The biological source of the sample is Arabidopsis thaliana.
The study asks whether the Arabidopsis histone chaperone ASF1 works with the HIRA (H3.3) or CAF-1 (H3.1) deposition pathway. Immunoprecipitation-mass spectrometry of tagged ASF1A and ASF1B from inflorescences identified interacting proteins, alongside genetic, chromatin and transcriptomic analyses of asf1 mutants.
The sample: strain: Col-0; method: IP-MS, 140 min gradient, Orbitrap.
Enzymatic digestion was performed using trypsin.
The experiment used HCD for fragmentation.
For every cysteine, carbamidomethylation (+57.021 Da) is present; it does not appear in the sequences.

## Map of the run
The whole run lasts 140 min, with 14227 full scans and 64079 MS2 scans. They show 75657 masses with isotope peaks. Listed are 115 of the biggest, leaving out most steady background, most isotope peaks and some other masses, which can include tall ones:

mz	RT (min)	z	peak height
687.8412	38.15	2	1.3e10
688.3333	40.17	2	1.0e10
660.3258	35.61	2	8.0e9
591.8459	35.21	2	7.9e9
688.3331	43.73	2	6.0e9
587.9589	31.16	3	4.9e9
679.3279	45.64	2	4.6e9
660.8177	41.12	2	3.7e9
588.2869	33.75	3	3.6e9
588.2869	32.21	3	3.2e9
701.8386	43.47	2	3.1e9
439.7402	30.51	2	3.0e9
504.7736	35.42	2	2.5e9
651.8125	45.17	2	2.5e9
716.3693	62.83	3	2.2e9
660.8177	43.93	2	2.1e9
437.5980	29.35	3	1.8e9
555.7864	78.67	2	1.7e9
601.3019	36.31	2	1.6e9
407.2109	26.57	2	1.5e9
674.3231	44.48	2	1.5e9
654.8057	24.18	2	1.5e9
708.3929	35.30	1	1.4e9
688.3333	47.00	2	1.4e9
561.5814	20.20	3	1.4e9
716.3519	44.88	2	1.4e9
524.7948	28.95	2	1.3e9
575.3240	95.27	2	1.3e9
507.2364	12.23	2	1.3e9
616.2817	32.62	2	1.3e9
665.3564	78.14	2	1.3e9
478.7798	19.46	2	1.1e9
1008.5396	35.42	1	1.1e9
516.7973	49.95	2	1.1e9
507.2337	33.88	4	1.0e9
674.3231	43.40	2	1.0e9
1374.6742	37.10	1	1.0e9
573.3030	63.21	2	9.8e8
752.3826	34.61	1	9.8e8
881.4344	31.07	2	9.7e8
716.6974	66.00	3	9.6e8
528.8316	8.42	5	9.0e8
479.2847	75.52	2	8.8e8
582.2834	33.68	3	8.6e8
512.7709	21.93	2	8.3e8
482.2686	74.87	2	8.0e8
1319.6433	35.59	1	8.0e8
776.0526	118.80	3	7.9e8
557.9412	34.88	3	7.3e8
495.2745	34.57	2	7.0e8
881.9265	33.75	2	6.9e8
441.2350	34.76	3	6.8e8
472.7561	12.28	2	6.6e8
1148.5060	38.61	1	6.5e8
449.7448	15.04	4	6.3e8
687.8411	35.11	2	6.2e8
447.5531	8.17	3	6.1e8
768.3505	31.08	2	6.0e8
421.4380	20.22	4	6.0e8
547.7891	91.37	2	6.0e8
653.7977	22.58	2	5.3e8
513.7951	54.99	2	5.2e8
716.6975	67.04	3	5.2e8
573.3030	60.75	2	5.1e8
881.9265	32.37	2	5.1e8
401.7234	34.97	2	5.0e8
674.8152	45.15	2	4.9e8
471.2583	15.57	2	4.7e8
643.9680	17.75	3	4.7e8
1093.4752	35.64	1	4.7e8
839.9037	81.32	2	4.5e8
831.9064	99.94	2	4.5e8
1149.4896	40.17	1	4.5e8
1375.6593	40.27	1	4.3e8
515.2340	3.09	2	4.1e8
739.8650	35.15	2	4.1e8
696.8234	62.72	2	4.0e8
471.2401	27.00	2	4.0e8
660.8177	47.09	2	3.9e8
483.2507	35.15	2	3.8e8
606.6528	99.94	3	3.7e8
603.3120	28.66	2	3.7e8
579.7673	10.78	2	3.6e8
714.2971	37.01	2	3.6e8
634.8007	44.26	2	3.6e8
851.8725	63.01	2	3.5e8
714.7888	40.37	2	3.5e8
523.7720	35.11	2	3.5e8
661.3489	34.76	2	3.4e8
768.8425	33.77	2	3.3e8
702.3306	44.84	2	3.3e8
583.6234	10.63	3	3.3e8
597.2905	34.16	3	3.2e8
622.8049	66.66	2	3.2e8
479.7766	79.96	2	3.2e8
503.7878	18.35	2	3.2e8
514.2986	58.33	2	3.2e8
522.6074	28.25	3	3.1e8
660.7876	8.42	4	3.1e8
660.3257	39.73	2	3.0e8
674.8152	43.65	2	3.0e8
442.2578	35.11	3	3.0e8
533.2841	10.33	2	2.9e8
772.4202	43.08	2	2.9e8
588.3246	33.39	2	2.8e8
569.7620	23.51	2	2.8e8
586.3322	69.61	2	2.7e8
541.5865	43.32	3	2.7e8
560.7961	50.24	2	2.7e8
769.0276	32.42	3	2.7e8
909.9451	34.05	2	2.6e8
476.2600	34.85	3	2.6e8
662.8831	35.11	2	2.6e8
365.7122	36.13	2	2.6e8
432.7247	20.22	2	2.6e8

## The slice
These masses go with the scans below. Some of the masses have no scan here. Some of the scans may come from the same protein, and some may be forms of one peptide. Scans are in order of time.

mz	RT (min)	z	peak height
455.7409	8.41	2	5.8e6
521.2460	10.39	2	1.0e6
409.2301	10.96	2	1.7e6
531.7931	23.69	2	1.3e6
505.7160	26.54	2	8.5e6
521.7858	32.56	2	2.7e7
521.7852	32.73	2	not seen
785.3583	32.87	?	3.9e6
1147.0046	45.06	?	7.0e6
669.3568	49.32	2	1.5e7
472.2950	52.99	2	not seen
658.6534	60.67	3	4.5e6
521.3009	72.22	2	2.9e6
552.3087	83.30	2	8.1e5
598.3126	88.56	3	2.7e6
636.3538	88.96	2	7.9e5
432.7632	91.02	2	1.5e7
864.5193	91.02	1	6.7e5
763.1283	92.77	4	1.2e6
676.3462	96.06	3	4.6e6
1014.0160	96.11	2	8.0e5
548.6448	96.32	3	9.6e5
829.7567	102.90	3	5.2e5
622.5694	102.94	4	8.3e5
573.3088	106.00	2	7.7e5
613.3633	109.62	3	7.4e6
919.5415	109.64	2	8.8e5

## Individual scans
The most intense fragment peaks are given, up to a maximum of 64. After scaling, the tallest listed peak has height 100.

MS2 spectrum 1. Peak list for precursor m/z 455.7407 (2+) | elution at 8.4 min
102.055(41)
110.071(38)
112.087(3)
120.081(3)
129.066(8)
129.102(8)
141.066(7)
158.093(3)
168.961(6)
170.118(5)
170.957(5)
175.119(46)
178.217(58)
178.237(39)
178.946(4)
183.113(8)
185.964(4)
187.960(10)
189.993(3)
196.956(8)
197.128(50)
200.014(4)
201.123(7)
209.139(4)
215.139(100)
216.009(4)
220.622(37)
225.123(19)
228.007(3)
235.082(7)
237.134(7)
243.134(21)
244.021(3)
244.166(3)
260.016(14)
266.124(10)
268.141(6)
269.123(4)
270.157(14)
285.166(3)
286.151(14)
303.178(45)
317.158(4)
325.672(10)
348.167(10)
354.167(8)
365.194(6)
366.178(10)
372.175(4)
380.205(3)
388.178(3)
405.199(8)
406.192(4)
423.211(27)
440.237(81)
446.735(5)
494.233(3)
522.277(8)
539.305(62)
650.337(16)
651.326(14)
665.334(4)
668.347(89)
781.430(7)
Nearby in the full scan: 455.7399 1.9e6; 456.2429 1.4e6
Annotated peaks: 175.119: y1 | 303.178: y2 | 440.237: y3 | 539.305: y4 | 270.157: y4++ | 668.347: y5 | 781.430: y6 | 243.134: b2 | 372.175: b3 | 158.093: y1-NH3 | 285.166: y2-H2O | 286.151: y2-NH3 | 423.211: y3-NH3 | 522.277: y4-NH3 | 650.337: y5-H2O | 651.326: y5-NH3 | 325.672: y5-H2O++ | 225.123: b2-H2O | 354.167: b3-H2O | 102.055: a1 | 215.139: a2 | 446.735: parent-H2O++ | 209.139: internal-VH-CO | 237.134: internal-VH | 266.124: internal-HQ | 348.167: internal-EVH-H2O | 365.194: internal-VHQ | 366.178: internal-EVH | 494.233: internal-EVHQ | 110.071: imm. H | 112.087: imm. R-NH3
Candidates:
1. ELEVHQR (99%)

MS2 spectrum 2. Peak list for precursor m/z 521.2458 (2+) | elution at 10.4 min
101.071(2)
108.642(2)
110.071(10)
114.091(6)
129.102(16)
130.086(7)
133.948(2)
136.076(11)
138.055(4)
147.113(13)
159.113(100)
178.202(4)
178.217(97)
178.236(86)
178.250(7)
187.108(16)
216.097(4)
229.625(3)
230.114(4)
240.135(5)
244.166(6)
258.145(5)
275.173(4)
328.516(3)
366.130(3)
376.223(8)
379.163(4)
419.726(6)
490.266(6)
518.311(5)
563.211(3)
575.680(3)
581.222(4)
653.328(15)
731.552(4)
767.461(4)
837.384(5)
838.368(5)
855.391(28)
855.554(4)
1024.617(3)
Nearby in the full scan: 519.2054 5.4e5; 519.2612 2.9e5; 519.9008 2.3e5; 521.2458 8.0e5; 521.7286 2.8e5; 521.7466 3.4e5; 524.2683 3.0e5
Annotated peaks: 147.113: y1 | 275.173: y2 | 376.223: y3 | 490.266: y4 | 653.328: y5 | 855.391: y7 | 187.108: b2 | 129.102: y1-H2O | 130.086: y1-NH3 | 258.145: y2-NH3 | 837.384: y7-H2O | 838.368: y7-NH3 | 159.113: a2 | 216.097: internal-NT | 230.114: internal-TQ | 366.130: internal-SDY | 379.163: internal-YNT | 101.071: imm. Q | 136.076: imm. Y
Candidates:
1. SVSDYNTQK (99%)

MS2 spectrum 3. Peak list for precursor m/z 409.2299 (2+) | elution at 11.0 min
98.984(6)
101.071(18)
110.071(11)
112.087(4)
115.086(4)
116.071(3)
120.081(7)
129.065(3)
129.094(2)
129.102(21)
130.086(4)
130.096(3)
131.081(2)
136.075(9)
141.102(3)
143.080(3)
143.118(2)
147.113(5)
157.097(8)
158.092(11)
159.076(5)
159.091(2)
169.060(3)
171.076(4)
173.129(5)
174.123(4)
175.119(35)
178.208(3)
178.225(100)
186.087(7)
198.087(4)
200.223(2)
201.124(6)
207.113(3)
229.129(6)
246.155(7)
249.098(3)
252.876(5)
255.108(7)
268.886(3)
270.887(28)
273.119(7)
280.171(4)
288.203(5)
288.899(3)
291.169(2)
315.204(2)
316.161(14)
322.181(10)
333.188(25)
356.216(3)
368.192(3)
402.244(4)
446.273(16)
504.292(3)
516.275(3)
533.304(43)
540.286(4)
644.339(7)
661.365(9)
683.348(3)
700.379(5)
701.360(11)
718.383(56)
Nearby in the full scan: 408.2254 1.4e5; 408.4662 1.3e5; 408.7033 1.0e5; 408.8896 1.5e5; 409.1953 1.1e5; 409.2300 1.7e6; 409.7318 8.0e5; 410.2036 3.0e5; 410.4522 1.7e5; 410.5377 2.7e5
Annotated peaks: 175.119: y1 | 246.155: y2 | 333.188: y3 | 446.273: y4 | 533.304: y5 | 661.365: y6 | 718.383: y7 | 157.097: b2 | 158.092: y1-NH3 | 229.129: y2-NH3 | 316.161: y3-NH3 | 516.275: y5-NH3 | 644.339: y6-NH3 | 322.181: y6-H2O++ | 700.379: y7-H2O | 701.360: y7-NH3 | 129.102: a2 | 131.081: internal-SA-CO | 159.076: internal-SA | 173.129: internal-SI-CO | 186.087: internal-GQ | 201.124: internal-SI | 255.108: internal-GQS-H2O | 273.119: internal-GQS | 101.071: imm. Q | 112.087: imm. R-NH3
Candidates:
1. VGQSISAR (99%)

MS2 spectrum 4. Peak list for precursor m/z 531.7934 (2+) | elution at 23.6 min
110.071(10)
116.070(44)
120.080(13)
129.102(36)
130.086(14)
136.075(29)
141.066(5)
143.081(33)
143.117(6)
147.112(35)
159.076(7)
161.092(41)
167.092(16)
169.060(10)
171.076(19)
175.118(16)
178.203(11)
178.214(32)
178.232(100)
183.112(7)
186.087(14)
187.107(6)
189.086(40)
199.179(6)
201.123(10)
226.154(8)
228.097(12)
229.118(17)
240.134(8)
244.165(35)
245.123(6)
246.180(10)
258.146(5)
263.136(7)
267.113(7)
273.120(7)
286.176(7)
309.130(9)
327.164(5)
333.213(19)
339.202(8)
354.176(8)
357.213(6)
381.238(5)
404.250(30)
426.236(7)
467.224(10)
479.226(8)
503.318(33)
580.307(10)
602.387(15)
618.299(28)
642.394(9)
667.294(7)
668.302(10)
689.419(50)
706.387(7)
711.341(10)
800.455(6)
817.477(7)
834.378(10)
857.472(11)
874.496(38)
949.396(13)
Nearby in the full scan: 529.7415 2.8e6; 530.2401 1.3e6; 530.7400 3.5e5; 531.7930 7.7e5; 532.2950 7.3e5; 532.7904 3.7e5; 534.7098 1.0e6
Annotated peaks: 147.112: y1 | 246.180: y2 | 333.213: y3 | 404.250: y4 | 503.318: y5 | 602.387: y6 | 689.419: y7 | 817.477: y8 | 874.496: y9 | 189.086: b2 | 129.102: y1-H2O | 130.086: y1-NH3 | 800.455: y8-NH3 | 857.472: y9-NH3 | 171.076: b2-H2O | 228.097: b3-H2O | 161.092: a2 | 240.134: internal-VAS-H2O | 258.146: internal-VAS | 273.120: internal-GQS | 286.176: internal-SVV | 357.213: internal-SVVA
Candidates:
1. STGQSVVASVK (99%)

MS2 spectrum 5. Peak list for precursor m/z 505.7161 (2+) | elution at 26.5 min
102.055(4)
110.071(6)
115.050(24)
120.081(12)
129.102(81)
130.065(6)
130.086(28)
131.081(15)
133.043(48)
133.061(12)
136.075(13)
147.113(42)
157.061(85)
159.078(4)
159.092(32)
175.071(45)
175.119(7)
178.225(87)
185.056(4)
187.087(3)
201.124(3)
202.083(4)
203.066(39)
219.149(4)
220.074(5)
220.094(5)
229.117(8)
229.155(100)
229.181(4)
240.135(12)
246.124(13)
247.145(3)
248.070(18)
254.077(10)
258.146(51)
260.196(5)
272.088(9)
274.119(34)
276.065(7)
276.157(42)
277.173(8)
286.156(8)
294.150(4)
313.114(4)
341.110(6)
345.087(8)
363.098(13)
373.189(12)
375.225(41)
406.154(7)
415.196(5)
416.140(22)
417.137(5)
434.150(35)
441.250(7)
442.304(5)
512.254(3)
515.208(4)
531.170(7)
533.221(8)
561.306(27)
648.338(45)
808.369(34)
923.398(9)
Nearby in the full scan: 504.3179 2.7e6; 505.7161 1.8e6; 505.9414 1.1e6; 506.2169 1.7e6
Annotated peaks: 147.113: y1 | 276.157: y2 | 375.225: y3 | 561.306: y4 | 648.338: y5 | 808.369: y6 | 923.398: y7 | 203.066: b2 | 363.098: b3 | 129.102: y1-H2O | 130.086: y1-NH3 | 258.146: y2-H2O | 185.056: b2-H2O | 345.087: b3-H2O | 175.071: a2 | 373.189: internal-SWV | 415.196: internal-WVE | 416.140: internal-CSW-H2O | 434.150: internal-CSW | 533.221: internal-CSWV | 102.055: imm. E | 133.043: imm. C(cam) | 159.092: imm. W
Candidates:
1. SDCSWVEK (99%)

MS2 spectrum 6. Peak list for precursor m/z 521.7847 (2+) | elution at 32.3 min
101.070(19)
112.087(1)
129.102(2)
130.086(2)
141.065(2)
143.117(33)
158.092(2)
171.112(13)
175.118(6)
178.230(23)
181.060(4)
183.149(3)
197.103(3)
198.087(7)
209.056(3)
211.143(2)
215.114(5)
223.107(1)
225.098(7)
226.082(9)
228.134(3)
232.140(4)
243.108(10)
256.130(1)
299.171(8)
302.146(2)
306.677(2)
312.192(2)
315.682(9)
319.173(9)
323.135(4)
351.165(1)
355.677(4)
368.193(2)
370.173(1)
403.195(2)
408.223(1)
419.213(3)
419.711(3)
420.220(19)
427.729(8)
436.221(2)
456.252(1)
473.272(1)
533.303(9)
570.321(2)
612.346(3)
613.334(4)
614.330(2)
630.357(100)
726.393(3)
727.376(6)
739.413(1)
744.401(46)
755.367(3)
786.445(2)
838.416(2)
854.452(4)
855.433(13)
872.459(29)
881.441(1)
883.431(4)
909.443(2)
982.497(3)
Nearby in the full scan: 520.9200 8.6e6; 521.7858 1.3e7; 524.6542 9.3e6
Annotated peaks: 175.118: y1 | 232.140: y2 | 319.173: y3 | 420.220: y4 | 533.303: y5 | 630.357: y6 | 315.682: y6++ | 744.401: y7 | 872.459: y8 | 171.112: b2 | 299.171: b3 | 158.092: y1-NH3 | 215.114: y2-NH3 | 302.146: y3-NH3 | 403.195: y4-NH3 | 612.346: y6-H2O | 613.334: y6-NH3 | 306.677: y6-H2O++ | 726.393: y7-H2O | 727.376: y7-NH3 | 854.452: y8-H2O | 855.433: y8-NH3 | 427.729: y8-H2O++ | 143.117: a2 | 183.149: internal-PL-CO | 211.143: internal-PL | 228.134: internal-VQ | 243.108: internal-QN | 312.192: internal-PLT | 101.070: imm. Q | 112.087: imm. R-NH3
Candidates:
1. AVQNPLTSGR (99%)

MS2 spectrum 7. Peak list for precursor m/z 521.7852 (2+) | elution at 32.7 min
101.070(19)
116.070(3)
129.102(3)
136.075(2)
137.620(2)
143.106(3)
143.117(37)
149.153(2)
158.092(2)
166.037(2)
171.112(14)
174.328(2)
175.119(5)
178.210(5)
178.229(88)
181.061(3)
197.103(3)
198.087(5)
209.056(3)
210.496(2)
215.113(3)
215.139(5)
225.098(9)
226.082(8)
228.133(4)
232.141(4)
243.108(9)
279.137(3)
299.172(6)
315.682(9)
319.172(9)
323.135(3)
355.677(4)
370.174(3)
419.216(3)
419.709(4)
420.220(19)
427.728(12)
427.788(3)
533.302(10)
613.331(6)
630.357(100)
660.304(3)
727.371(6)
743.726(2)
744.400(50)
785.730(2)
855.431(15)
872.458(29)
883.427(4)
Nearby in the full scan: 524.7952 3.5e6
Same precursor as scan 6 and at about the same time. The peaks in common include that scan's y2, y3, y4, y5, y6, y6++, y7 and y8.
Annotated peaks: 175.119: y1 | 232.141: y2 | 319.172: y3 | 420.220: y4 | 533.302: y5 | 630.357: y6 | 315.682: y6++ | 744.400: y7 | 872.458: y8 | 171.112: b2 | 299.172: b3 | 158.092: y1-NH3 | 215.113: y2-NH3 | 613.331: y6-NH3 | 727.371: y7-NH3 | 855.431: y8-NH3 | 427.728: y8-H2O++ | 143.117: a2 | 215.139: internal-LT | 228.133: internal-VQ | 243.108: internal-QN | 101.070: imm. Q
Candidates:
1. AVQNPLTSGR (99%)

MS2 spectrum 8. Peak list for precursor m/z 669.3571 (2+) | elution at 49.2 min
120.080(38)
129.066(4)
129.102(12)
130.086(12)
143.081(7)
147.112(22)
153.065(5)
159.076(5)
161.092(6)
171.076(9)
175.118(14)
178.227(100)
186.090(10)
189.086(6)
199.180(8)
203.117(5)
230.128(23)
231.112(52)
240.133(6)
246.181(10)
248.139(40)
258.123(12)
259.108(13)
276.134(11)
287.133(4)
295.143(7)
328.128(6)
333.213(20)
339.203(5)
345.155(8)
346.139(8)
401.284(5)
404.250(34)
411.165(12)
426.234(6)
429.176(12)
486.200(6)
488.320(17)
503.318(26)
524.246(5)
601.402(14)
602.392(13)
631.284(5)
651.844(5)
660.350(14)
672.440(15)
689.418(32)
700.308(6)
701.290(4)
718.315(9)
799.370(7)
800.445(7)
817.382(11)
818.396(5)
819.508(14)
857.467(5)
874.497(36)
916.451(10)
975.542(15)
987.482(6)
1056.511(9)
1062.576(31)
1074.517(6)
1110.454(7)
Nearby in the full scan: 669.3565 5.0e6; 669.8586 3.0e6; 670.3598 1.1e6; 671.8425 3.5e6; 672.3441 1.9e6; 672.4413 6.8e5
Relative to scan 4, this peptide measures about 275.13 Da heavier. Recurring here: that scan's y1, y2, y3, y4, y5, y6, y7 and y9.
Annotated peaks: 147.112: y1 | 246.181: y2 | 333.213: y3 | 404.250: y4 | 503.318: y5 | 602.392: y6 | 689.418: y7 | 874.497: y9 | 975.542: y10 | 1062.576: y11 | 276.134: b2 | 129.102: y1-H2O | 130.086: y1-NH3 | 800.445: y8-NH3 | 857.467: y9-NH3 | 258.123: b2-H2O | 259.108: b2-NH3 | 345.155: b3-H2O | 346.139: b3-NH3 | 631.284: b6-H2O | 718.315: b7-H2O | 817.382: b8-H2O | 916.451: b9-H2O | 987.482: b10-H2O | 1074.517: b11-H2O | 248.139: a2 | 660.350: parent-H2O++ | 159.076: internal-TG | 161.092: internal-ST-CO | 171.076: internal-ST-H2O | 189.086: internal-ST | 287.133: internal-TGQ | 120.080: imm. F
Candidates:
1. QFSTGQSVVASVK (99%)

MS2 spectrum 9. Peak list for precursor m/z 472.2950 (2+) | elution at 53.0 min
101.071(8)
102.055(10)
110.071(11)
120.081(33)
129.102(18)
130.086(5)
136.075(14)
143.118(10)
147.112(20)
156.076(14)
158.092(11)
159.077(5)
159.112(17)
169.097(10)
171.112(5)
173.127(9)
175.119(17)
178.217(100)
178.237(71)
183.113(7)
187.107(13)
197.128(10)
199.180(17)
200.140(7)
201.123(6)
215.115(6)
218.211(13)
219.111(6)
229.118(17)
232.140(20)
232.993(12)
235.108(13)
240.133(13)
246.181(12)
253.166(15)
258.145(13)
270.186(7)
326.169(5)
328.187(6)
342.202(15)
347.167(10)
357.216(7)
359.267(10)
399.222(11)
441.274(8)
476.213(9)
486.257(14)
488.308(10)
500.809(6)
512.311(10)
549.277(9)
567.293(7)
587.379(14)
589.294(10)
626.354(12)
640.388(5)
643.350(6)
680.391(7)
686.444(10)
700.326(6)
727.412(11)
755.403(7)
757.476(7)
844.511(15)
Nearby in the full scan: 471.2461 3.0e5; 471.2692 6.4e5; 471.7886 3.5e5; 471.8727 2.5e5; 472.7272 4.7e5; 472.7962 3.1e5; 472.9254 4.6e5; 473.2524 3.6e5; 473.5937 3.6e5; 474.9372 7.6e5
Annotated peaks: 147.112: y1 | 246.181: y2 | 359.267: y3 | 488.308: y4 | 587.379: y5 | 686.444: y6 | 757.476: y7 | 844.511: y8 | 187.107: b2 | 258.145: b3 | 357.216: b4 | 129.102: y1-H2O | 130.086: y1-NH3 | 169.097: b2-H2O | 240.133: b3-H2O | 680.391: b7-H2O | 159.112: a2 | 328.187: internal-VVE | 342.202: internal-VEI | 399.222: internal-AVVE | 102.055: imm. E
Candidates:
1. VSAVVEIVK (99%)

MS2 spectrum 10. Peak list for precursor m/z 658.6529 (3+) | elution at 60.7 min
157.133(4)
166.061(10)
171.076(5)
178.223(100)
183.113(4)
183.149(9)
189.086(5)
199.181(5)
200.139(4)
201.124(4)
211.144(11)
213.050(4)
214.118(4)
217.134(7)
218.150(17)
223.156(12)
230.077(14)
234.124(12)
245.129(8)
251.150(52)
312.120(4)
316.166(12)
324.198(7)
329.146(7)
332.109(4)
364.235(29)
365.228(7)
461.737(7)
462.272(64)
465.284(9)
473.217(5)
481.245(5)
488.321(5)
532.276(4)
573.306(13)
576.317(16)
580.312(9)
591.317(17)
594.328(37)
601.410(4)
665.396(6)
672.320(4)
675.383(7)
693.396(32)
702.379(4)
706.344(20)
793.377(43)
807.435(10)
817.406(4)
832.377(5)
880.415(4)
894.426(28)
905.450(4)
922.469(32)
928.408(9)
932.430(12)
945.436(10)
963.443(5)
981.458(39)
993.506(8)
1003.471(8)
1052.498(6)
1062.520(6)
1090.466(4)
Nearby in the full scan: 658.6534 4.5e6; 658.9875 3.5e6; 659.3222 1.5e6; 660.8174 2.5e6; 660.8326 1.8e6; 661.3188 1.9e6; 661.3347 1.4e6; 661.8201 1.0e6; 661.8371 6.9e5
Annotated peaks: 218.150: y2 | 183.113: y3++ | 462.272: y4 | 591.317: y5 | 706.344: y6 | 793.377: y7 | 894.426: y8 | 981.458: y9 | 1052.498: y10 | 251.150: b2 | 364.235: b3 | 465.284: b4 | 594.328: b5 | 693.396: b6 | 807.435: b7 | 922.469: b8 | 461.737: b8++ | 993.506: b9 | 200.139: y2-H2O | 201.124: y2-NH3 | 573.306: y5-H2O | 963.443: y9-H2O | 576.317: b5-H2O | 675.383: b6-H2O | 905.450: b8-NH3 | 1062.520: b10-H2O | 223.156: a2 | 171.076: internal-ST-H2O | 189.086: internal-ST | 214.118: internal-VN | 217.134: internal-PF-CO | 230.077: internal-ND | 245.129: internal-PF | 316.166: internal-PFA | 329.146: internal-VND | 332.109: internal-SDE | 481.245: internal-HITE
Candidates:
1. IHITEVNDASTSDEPFAK (99%)

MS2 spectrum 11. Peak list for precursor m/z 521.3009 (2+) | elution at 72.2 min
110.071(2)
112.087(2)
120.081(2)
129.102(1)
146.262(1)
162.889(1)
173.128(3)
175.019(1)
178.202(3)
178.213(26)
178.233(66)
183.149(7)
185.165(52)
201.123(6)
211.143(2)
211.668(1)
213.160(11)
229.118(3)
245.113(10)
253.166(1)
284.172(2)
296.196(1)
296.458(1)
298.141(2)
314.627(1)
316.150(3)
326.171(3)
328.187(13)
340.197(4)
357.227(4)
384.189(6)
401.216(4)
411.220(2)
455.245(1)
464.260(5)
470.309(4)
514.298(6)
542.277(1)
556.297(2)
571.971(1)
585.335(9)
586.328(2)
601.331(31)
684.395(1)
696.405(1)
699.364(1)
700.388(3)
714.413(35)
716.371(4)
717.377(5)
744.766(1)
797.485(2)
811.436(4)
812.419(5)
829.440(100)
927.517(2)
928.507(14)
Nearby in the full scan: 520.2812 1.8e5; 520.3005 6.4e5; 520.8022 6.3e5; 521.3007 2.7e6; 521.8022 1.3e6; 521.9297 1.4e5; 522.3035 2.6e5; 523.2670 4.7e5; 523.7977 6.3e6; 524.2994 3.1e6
Annotated peaks: 245.113: y2 | 401.216: y3 | 514.298: y4 | 601.331: y5 | 714.413: y6 | 829.440: y7 | 928.507: y8 | 213.160: b2 | 328.187: b3 | 797.485: b7 | 384.189: y3-NH3 | 696.405: y6-H2O | 811.436: y7-H2O | 812.419: y7-NH3 | 185.165: a2 | 173.128: internal-LS-CO | 201.123: internal-LS | 229.118: internal-DL | 298.141: internal-DLS-H2O | 316.150: internal-DLS | 357.227: internal-SLR | 470.309: internal-LSLR | 112.087: imm. R-NH3
Candidates:
1. LVDLSLRPE (99%)

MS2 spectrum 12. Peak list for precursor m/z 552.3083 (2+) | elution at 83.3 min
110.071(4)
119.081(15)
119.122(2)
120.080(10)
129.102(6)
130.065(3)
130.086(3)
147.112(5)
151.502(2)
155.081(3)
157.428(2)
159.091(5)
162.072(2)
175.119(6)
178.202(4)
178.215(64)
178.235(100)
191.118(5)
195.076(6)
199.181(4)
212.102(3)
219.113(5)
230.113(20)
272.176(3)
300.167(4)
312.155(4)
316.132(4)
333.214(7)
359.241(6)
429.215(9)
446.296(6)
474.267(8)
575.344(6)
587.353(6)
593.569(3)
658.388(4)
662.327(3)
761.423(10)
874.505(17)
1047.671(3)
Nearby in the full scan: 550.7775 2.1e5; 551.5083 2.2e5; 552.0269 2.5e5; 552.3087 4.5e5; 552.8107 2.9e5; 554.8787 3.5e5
Annotated peaks: 147.112: y1 | 333.214: y3 | 446.296: y4 | 575.344: y5 | 761.423: y6 | 874.505: y7 | 230.113: b2 | 129.102: y1-H2O | 130.086: y1-NH3 | 212.102: b2-H2O | 429.215: internal-LWE | 159.091: imm. W
Candidates:
1. TQLWELSVK (99%)

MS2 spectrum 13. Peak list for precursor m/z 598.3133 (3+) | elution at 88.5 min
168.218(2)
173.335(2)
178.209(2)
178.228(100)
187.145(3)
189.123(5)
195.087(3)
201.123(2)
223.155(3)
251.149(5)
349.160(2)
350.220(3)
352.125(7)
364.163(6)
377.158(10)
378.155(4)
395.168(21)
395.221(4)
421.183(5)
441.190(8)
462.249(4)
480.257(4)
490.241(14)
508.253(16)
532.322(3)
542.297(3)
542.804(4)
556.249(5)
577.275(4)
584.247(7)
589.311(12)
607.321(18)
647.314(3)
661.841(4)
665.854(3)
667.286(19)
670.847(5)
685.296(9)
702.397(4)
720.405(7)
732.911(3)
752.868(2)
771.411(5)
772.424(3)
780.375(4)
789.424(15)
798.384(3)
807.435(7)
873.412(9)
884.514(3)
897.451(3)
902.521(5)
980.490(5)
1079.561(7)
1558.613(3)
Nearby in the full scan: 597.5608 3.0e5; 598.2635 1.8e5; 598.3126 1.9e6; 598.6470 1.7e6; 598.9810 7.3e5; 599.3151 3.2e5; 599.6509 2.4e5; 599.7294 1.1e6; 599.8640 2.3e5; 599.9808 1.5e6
Annotated peaks: 189.123: y2 | 647.314: y6 | 873.412: y8 | 395.168: b3 | 508.253: b4 | 607.321: b5 | 720.405: b6 | 807.435: b7 | 670.847: b12++ | 377.158: b3-H2O | 490.241: b4-H2O | 589.311: b5-H2O | 702.397: b6-H2O | 789.424: b7-H2O | 395.221: b7-H2O++ | 661.841: b12-H2O++ | 480.257: a4 | 350.220: internal-HLV | 364.163: internal-PEH | 421.183: internal-PEHG | 584.247: internal-PEHGY | 685.296: internal-PEHGYT
Candidates:
1. EQHLVLSIPEHGYTIG (99%)

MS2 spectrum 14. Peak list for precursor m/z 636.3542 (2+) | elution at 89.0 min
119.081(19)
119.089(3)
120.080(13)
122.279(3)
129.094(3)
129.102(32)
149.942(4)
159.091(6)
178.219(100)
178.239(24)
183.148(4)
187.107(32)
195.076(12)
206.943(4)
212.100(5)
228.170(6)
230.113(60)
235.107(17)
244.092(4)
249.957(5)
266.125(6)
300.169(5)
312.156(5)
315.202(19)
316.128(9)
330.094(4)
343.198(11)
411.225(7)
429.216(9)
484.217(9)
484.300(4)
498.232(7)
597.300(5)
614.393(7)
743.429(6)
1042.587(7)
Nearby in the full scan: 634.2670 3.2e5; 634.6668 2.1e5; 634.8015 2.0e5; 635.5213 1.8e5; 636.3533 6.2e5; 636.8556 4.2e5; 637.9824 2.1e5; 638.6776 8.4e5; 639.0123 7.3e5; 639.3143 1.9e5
Relative to scan 12, this peptide measures about 168.09 Da heavier. The peaks in common include that scan's b2. Moved by the same mass: that scan's y1 to 315.202 (y3 here), y4 to 614.393 (y6 here), y5 to 743.429 (y7 here), y7 to 1042.587 (y9 here).
Annotated peaks: 187.107: y2 | 315.202: y3 | 614.393: y6 | 743.429: y7 | 1042.587: y9 | 230.113: b2 | 343.198: b3 | 212.100: b2-H2O | 429.216: internal-LWE | 159.091: imm. W
Candidates:
1. TQLWELSVKPA (99%)

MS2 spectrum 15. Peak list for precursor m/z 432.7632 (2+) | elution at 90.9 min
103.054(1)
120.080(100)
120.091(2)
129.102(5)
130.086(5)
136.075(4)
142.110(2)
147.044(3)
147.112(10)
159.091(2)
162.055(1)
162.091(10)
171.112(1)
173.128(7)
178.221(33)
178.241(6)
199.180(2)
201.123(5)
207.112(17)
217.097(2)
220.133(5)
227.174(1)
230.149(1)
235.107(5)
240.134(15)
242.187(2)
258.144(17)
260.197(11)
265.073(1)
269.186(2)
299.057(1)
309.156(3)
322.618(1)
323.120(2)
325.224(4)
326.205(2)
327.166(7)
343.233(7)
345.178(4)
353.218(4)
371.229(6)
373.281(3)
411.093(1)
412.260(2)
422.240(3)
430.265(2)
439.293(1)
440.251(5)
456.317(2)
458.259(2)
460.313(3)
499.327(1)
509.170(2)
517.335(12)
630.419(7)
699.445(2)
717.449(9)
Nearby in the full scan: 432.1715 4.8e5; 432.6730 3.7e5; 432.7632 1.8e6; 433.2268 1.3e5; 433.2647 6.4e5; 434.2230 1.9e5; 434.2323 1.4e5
Annotated peaks: 147.112: y1 | 260.197: y2 | 373.281: y3 | 460.313: y4 | 517.335: y5 | 630.419: y6 | 717.449: y7 | 235.107: b2 | 129.102: y1-H2O | 130.086: y1-NH3 | 242.187: y2-H2O | 499.327: y5-H2O | 699.445: y7-H2O | 217.097: b2-H2O | 207.112: a2 | 171.112: internal-IG | 173.128: internal-SI-CO | 199.180: internal-LI-CO | 201.123: internal-SI | 227.174: internal-LI | 240.134: internal-SIG-H2O | 258.144: internal-SIG | 345.178: internal-SIGS | 371.229: internal-IGSL | 120.080: imm. F
Candidates:
1. FSIGSLIK (99%)

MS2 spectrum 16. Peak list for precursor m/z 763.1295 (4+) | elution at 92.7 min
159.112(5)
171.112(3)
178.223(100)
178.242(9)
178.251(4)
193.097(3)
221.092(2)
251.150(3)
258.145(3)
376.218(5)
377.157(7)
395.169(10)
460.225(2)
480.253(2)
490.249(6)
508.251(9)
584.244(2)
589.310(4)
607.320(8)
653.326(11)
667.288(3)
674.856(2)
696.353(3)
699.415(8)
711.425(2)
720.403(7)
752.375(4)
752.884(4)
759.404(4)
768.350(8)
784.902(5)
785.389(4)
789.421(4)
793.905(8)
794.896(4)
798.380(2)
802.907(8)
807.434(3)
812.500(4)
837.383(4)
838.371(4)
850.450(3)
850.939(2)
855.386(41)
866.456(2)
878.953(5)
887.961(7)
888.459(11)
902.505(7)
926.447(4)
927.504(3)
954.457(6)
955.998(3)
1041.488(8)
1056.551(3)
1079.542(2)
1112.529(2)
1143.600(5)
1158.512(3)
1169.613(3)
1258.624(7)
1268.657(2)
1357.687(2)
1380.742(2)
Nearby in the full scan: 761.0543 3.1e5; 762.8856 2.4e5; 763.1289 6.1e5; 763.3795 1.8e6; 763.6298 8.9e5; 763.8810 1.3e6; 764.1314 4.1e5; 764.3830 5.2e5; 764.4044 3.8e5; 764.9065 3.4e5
Compared with scan 13, the neutral mass is about 1256.57 Da heavier. Shared peaks include that scan's b3, b4, b5, b6 and b7.
Annotated peaks: 376.218: y3 | 653.326: y5 | 768.350: y6 | 855.386: y7 | 954.457: y8 | 1041.488: y9 | 1112.529: y10 | 395.169: b3 | 508.251: b4 | 607.320: b5 | 720.403: b6 | 807.434: b7 | 752.375: b13++ | 802.907: b14++ | 887.961: b16++ | 258.145: y2-NH3 | 837.383: y7-H2O | 838.371: y7-NH3 | 377.157: b3-H2O | 490.249: b4-H2O | 589.310: b5-H2O | 789.421: b7-H2O | 902.505: b8-H2O | 793.905: b14-H2O++ | 850.450: b15-H2O++ | 850.939: b15-NH3++ | 878.953: b16-H2O++ | 171.112: internal-IG | 193.097: internal-GY-CO | 221.092: internal-GY | 251.150: internal-HL | 584.244: internal-PEHGY | 888.459: b16++ isotope
Candidates:
1. EQHLVLSIPEHGYTIGYASVSDYNTQK (99%)

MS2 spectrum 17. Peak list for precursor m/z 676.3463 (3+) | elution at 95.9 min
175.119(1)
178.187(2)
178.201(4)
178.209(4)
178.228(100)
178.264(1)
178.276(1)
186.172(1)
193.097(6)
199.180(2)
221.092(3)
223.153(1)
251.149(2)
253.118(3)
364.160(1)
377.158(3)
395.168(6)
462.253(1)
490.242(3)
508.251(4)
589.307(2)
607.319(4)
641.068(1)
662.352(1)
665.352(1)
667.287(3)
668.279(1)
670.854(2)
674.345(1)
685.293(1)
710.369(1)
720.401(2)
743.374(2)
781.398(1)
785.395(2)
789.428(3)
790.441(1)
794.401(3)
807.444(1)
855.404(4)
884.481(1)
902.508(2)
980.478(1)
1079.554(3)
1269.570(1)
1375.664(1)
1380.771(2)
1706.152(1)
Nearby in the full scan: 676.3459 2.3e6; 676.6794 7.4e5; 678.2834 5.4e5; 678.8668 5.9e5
Relative to scan 13, the neutral mass is about 234.10 Da heavier. Recurring here: scan 13's b3, b4, b5, b6, b7 and b12++.
Annotated peaks: 253.118: y2 | 395.168: b3 | 508.251: b4 | 607.319: b5 | 720.401: b6 | 807.444: b7 | 670.854: b12++ | 377.158: b3-H2O | 490.242: b4-H2O | 589.307: b5-H2O | 789.428: b7-H2O | 902.508: b8-H2O | 743.374: b13-H2O++ | 794.401: b14-NH3++ | 364.160: internal-PEH | 685.293: internal-PEHGYT
Candidates:
1. EQHLVLSIPEHGYTIGYA (90%)

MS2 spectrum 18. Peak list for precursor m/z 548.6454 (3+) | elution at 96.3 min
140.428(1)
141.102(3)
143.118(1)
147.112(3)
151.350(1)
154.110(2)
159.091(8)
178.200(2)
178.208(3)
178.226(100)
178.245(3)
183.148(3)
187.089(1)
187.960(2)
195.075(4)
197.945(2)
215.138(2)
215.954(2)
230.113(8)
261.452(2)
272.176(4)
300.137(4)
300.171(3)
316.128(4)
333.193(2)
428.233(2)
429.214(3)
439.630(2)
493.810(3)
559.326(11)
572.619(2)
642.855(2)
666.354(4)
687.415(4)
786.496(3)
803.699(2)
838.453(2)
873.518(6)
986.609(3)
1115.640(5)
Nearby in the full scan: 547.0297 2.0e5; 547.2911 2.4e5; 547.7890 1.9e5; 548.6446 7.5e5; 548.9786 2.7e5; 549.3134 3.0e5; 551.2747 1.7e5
Relative to scan 14, the neutral mass is about 372.22 Da heavier. Shared peaks include scan 14's b2. Shifted by that mass: that scan's y2 to 559.326 (y5 here), y3 to 687.415 (y6 here), y6 to 986.609 (y9 here), y7 to 1115.640 (y10 here).
Annotated peaks: 147.112: y1 | 559.326: y5 | 687.415: y6 | 786.496: y7 | 873.518: y8 | 986.609: y9 | 493.810: y9++ | 1115.640: y10 | 230.113: b2 | 642.855: y11-NH3++ | 300.137: internal-PAM | 428.233: internal-KPAM | 429.214: internal-LWE | 159.091: imm. W
Candidates:
1. TQLWELSVKPAMLK (99%)

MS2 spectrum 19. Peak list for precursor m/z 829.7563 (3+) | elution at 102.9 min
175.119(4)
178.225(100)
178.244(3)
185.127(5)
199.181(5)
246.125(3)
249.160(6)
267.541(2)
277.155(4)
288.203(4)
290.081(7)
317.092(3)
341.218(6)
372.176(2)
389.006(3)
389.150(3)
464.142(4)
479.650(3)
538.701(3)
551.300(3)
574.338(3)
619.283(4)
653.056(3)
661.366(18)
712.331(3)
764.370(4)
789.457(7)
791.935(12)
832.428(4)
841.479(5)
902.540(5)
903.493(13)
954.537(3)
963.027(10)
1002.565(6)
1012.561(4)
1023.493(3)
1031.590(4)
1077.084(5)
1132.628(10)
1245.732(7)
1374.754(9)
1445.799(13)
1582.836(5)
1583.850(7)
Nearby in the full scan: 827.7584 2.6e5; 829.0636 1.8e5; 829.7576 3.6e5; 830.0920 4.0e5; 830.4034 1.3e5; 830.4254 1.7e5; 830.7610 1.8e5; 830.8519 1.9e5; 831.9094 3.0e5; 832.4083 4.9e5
Annotated peaks: 175.119: y1 | 288.203: y2 | 661.366: y5 | 789.457: y6 | 902.540: y7 | 1031.590: y8 | 1132.628: y9 | 1245.732: y10 | 1374.754: y11 | 1445.799: y12 | 1582.836: y13 | 791.935: y13++ | 841.479: y14++ | 963.027: y17++ | 1012.561: y18++ | 1077.084: y19++ | 464.142: b4 | 317.092: b3-H2O | 389.150: internal-CEV | 1583.850: y13 isotope
Candidates:
1. SSCEVGSVVHAEITEIKPFELR (99%)

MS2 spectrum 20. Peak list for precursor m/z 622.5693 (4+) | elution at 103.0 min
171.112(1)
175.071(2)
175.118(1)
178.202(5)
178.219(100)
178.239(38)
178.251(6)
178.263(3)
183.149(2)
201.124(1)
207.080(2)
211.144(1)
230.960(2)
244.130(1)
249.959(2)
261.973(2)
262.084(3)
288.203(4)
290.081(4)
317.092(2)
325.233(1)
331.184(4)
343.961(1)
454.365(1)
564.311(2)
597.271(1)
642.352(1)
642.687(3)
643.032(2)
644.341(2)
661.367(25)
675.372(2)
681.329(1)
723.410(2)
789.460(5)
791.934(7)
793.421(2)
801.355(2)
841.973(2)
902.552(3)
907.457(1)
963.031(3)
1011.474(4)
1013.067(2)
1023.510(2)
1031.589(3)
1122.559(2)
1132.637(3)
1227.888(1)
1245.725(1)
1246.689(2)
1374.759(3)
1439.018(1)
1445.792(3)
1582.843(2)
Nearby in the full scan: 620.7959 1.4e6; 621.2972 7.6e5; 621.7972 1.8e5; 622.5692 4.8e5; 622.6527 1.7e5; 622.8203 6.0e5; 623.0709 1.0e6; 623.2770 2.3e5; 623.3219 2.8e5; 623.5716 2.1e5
Same neutral mass as scan 19, in a different charge state and at about the same time. Recurring here: that scan's y8, y9, y10, y11, y12, y13, y13++ and y17++.
Annotated peaks: 175.118: y1 | 288.203: y2 | 564.311: y4 | 661.367: y5 | 331.184: y5++ | 789.460: y6 | 902.552: y7 | 1031.589: y8 | 1132.637: y9 | 1245.725: y10 | 1374.759: y11 | 1445.792: y12 | 723.410: y12++ | 1582.843: y13 | 791.934: y13++ | 963.031: y17++ | 642.352: y17+++ | 675.372: y18+++ | 175.071: b2 | 644.341: y5-NH3 | 317.092: b3-H2O | 244.130: internal-VGS | 642.687: y17+++ isotope
Candidates:
1. SSCEVGSVVHAEITEIKPFELR (99%)

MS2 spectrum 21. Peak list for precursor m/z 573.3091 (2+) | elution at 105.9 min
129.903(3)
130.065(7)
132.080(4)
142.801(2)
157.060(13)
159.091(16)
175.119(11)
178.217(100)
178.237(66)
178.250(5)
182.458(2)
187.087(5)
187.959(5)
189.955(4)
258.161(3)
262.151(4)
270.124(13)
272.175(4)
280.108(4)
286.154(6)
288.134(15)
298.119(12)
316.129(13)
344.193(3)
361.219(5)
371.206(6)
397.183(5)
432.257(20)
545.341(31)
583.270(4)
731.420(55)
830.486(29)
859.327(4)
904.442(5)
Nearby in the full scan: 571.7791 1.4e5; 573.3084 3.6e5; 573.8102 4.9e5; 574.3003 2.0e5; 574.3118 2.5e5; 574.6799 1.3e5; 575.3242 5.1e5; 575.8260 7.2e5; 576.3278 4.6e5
Annotated peaks: 175.119: y1 | 262.151: y2 | 361.219: y3 | 432.257: y4 | 545.341: y5 | 731.420: y6 | 830.486: y7 | 316.129: b2 | 344.193: y3-NH3 | 298.119: b2-H2O | 397.183: b3-H2O | 583.270: b4-H2O | 288.134: a2 | 258.161: internal-WV-CO | 286.154: internal-WV | 371.206: internal-WLA | 159.091: imm. W
Candidates:
1. EWVWLAVSR (99%)

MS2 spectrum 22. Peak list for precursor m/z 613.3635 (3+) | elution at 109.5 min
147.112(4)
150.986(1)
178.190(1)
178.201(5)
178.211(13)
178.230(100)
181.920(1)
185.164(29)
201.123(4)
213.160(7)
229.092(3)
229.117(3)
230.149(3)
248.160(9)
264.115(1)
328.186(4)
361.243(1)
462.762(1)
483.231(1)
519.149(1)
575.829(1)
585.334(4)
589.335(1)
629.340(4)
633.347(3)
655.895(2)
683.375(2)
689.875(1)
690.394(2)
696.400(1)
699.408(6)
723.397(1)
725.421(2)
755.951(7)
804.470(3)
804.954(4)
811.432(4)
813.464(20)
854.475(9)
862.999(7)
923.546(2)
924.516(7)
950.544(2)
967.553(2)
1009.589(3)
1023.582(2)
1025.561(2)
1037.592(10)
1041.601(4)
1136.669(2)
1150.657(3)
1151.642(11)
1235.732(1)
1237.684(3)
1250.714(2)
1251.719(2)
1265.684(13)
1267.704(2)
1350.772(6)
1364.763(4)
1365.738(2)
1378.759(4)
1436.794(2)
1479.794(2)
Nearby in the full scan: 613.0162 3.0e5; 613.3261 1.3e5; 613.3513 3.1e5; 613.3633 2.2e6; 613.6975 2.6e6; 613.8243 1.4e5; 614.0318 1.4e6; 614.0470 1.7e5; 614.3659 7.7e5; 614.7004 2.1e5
Against scan 11, the neutral mass is about 796.48 Da heavier. The peaks in common include that scan's b2 and b3. Moved by the same mass: scan 11's y2 to 1041.601 (y9 here).
Annotated peaks: 147.112: y1 | 248.160: y2 | 361.243: y3 | 589.335: y5 | 1041.601: y9 | 655.895: y11++ | 699.408: y12++ | 755.951: y13++ | 813.464: y14++ | 862.999: y15++ | 213.160: b2 | 328.186: b3 | 1023.582: b9 | 1136.669: b10 | 230.149: y2-H2O | 804.954: y14-NH3++ | 854.475: y15-NH3++ | 185.164: a2
Candidates:
1. LVDLSLRPELLNNLTK (99%)

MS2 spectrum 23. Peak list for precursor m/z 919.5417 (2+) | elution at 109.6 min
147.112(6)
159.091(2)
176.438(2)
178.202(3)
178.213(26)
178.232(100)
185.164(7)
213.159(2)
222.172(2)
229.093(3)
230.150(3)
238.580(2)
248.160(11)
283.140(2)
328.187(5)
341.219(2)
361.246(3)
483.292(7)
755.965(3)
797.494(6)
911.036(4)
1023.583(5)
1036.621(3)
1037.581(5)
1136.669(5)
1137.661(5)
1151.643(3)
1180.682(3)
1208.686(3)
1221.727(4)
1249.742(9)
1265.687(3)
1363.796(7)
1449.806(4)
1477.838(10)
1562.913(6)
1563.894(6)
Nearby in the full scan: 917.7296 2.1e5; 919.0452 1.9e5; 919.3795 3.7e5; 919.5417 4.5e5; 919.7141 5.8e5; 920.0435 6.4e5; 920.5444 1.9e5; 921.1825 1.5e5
Same neutral mass as scan 22, in a different charge state and at about the same time. Shared peaks include that scan's b2, b3, b9, b10, y1, y2 and y3.
Annotated peaks: 147.112: y1 | 248.160: y2 | 361.246: y3 | 213.159: b2 | 328.187: b3 | 797.494: b7 | 1023.583: b9 | 1136.669: b10 | 1249.742: b11 | 1363.796: b12 | 1477.838: b13 | 230.150: y2-H2O | 1180.682: y10-NH3 | 185.164: a2 | 911.036: parent-NH3++ | 341.219: internal-LLN
Candidates:
1. LVDLSLRPELLNNLTK (99%)

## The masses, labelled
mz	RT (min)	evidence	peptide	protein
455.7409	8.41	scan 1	ELEVHQR	RRP5
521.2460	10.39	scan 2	SVSDYNTQK	RRP5
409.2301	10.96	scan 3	VGQSISAR	RRP5
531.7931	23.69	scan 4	STGQSVVASVK	RRP5
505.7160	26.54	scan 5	SDCSWVEK	RRP5
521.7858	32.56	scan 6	AVQNPLTSGR	RRP5
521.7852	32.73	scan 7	AVQNPLTSGR	RRP5
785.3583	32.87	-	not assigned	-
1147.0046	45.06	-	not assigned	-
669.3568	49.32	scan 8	QFSTGQSVVASVK	RRP5
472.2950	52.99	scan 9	VSAVVEIVK	RRP5
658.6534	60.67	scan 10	IHITEVNDASTSDEPFAK	RRP5
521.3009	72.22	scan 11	LVDLSLRPE	RRP5
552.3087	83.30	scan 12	TQLWELSVK	RRP5
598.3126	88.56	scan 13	EQHLVLSIPEHGYTIG	RRP5
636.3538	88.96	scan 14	TQLWELSVKPA	RRP5
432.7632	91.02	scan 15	FSIGSLIK	RRP5
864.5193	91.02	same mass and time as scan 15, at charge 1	FSIGSLIK	RRP5
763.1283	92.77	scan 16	EQHLVLSIPEHGYTIGYASVSDYNTQK	RRP5
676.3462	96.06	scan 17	EQHLVLSIPEHGYTIGYA	RRP5
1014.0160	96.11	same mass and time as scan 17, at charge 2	EQHLVLSIPEHGYTIGYA	RRP5
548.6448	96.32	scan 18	TQLWELSVKPAMLK	RRP5
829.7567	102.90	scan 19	SSCEVGSVVHAEITEIKPFELR	RRP5
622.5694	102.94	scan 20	SSCEVGSVVHAEITEIKPFELR	RRP5
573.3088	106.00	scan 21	EWVWLAVSR	RRP5
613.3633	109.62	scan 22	LVDLSLRPELLNNLTK	RRP5
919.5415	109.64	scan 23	LVDLSLRPELLNNLTK	RRP5

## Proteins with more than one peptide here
- Scans 1, 2, 3, 4, 5, 6, 7, 8, 9, 10, 11, 12, 13, 14, 15, 16, 17, 18, 19, 20, 21, 22 and 23: 20 peptides of rRNA biogenesis protein RRP5 (RRP5, F4J8K6). These scans cover residues 855-870, 924-939, 956-998, 1003-1025, 1049-1070, 1081-1098, 1101-1108, 1121-1134 and 1166-1174 of its 1920 residues.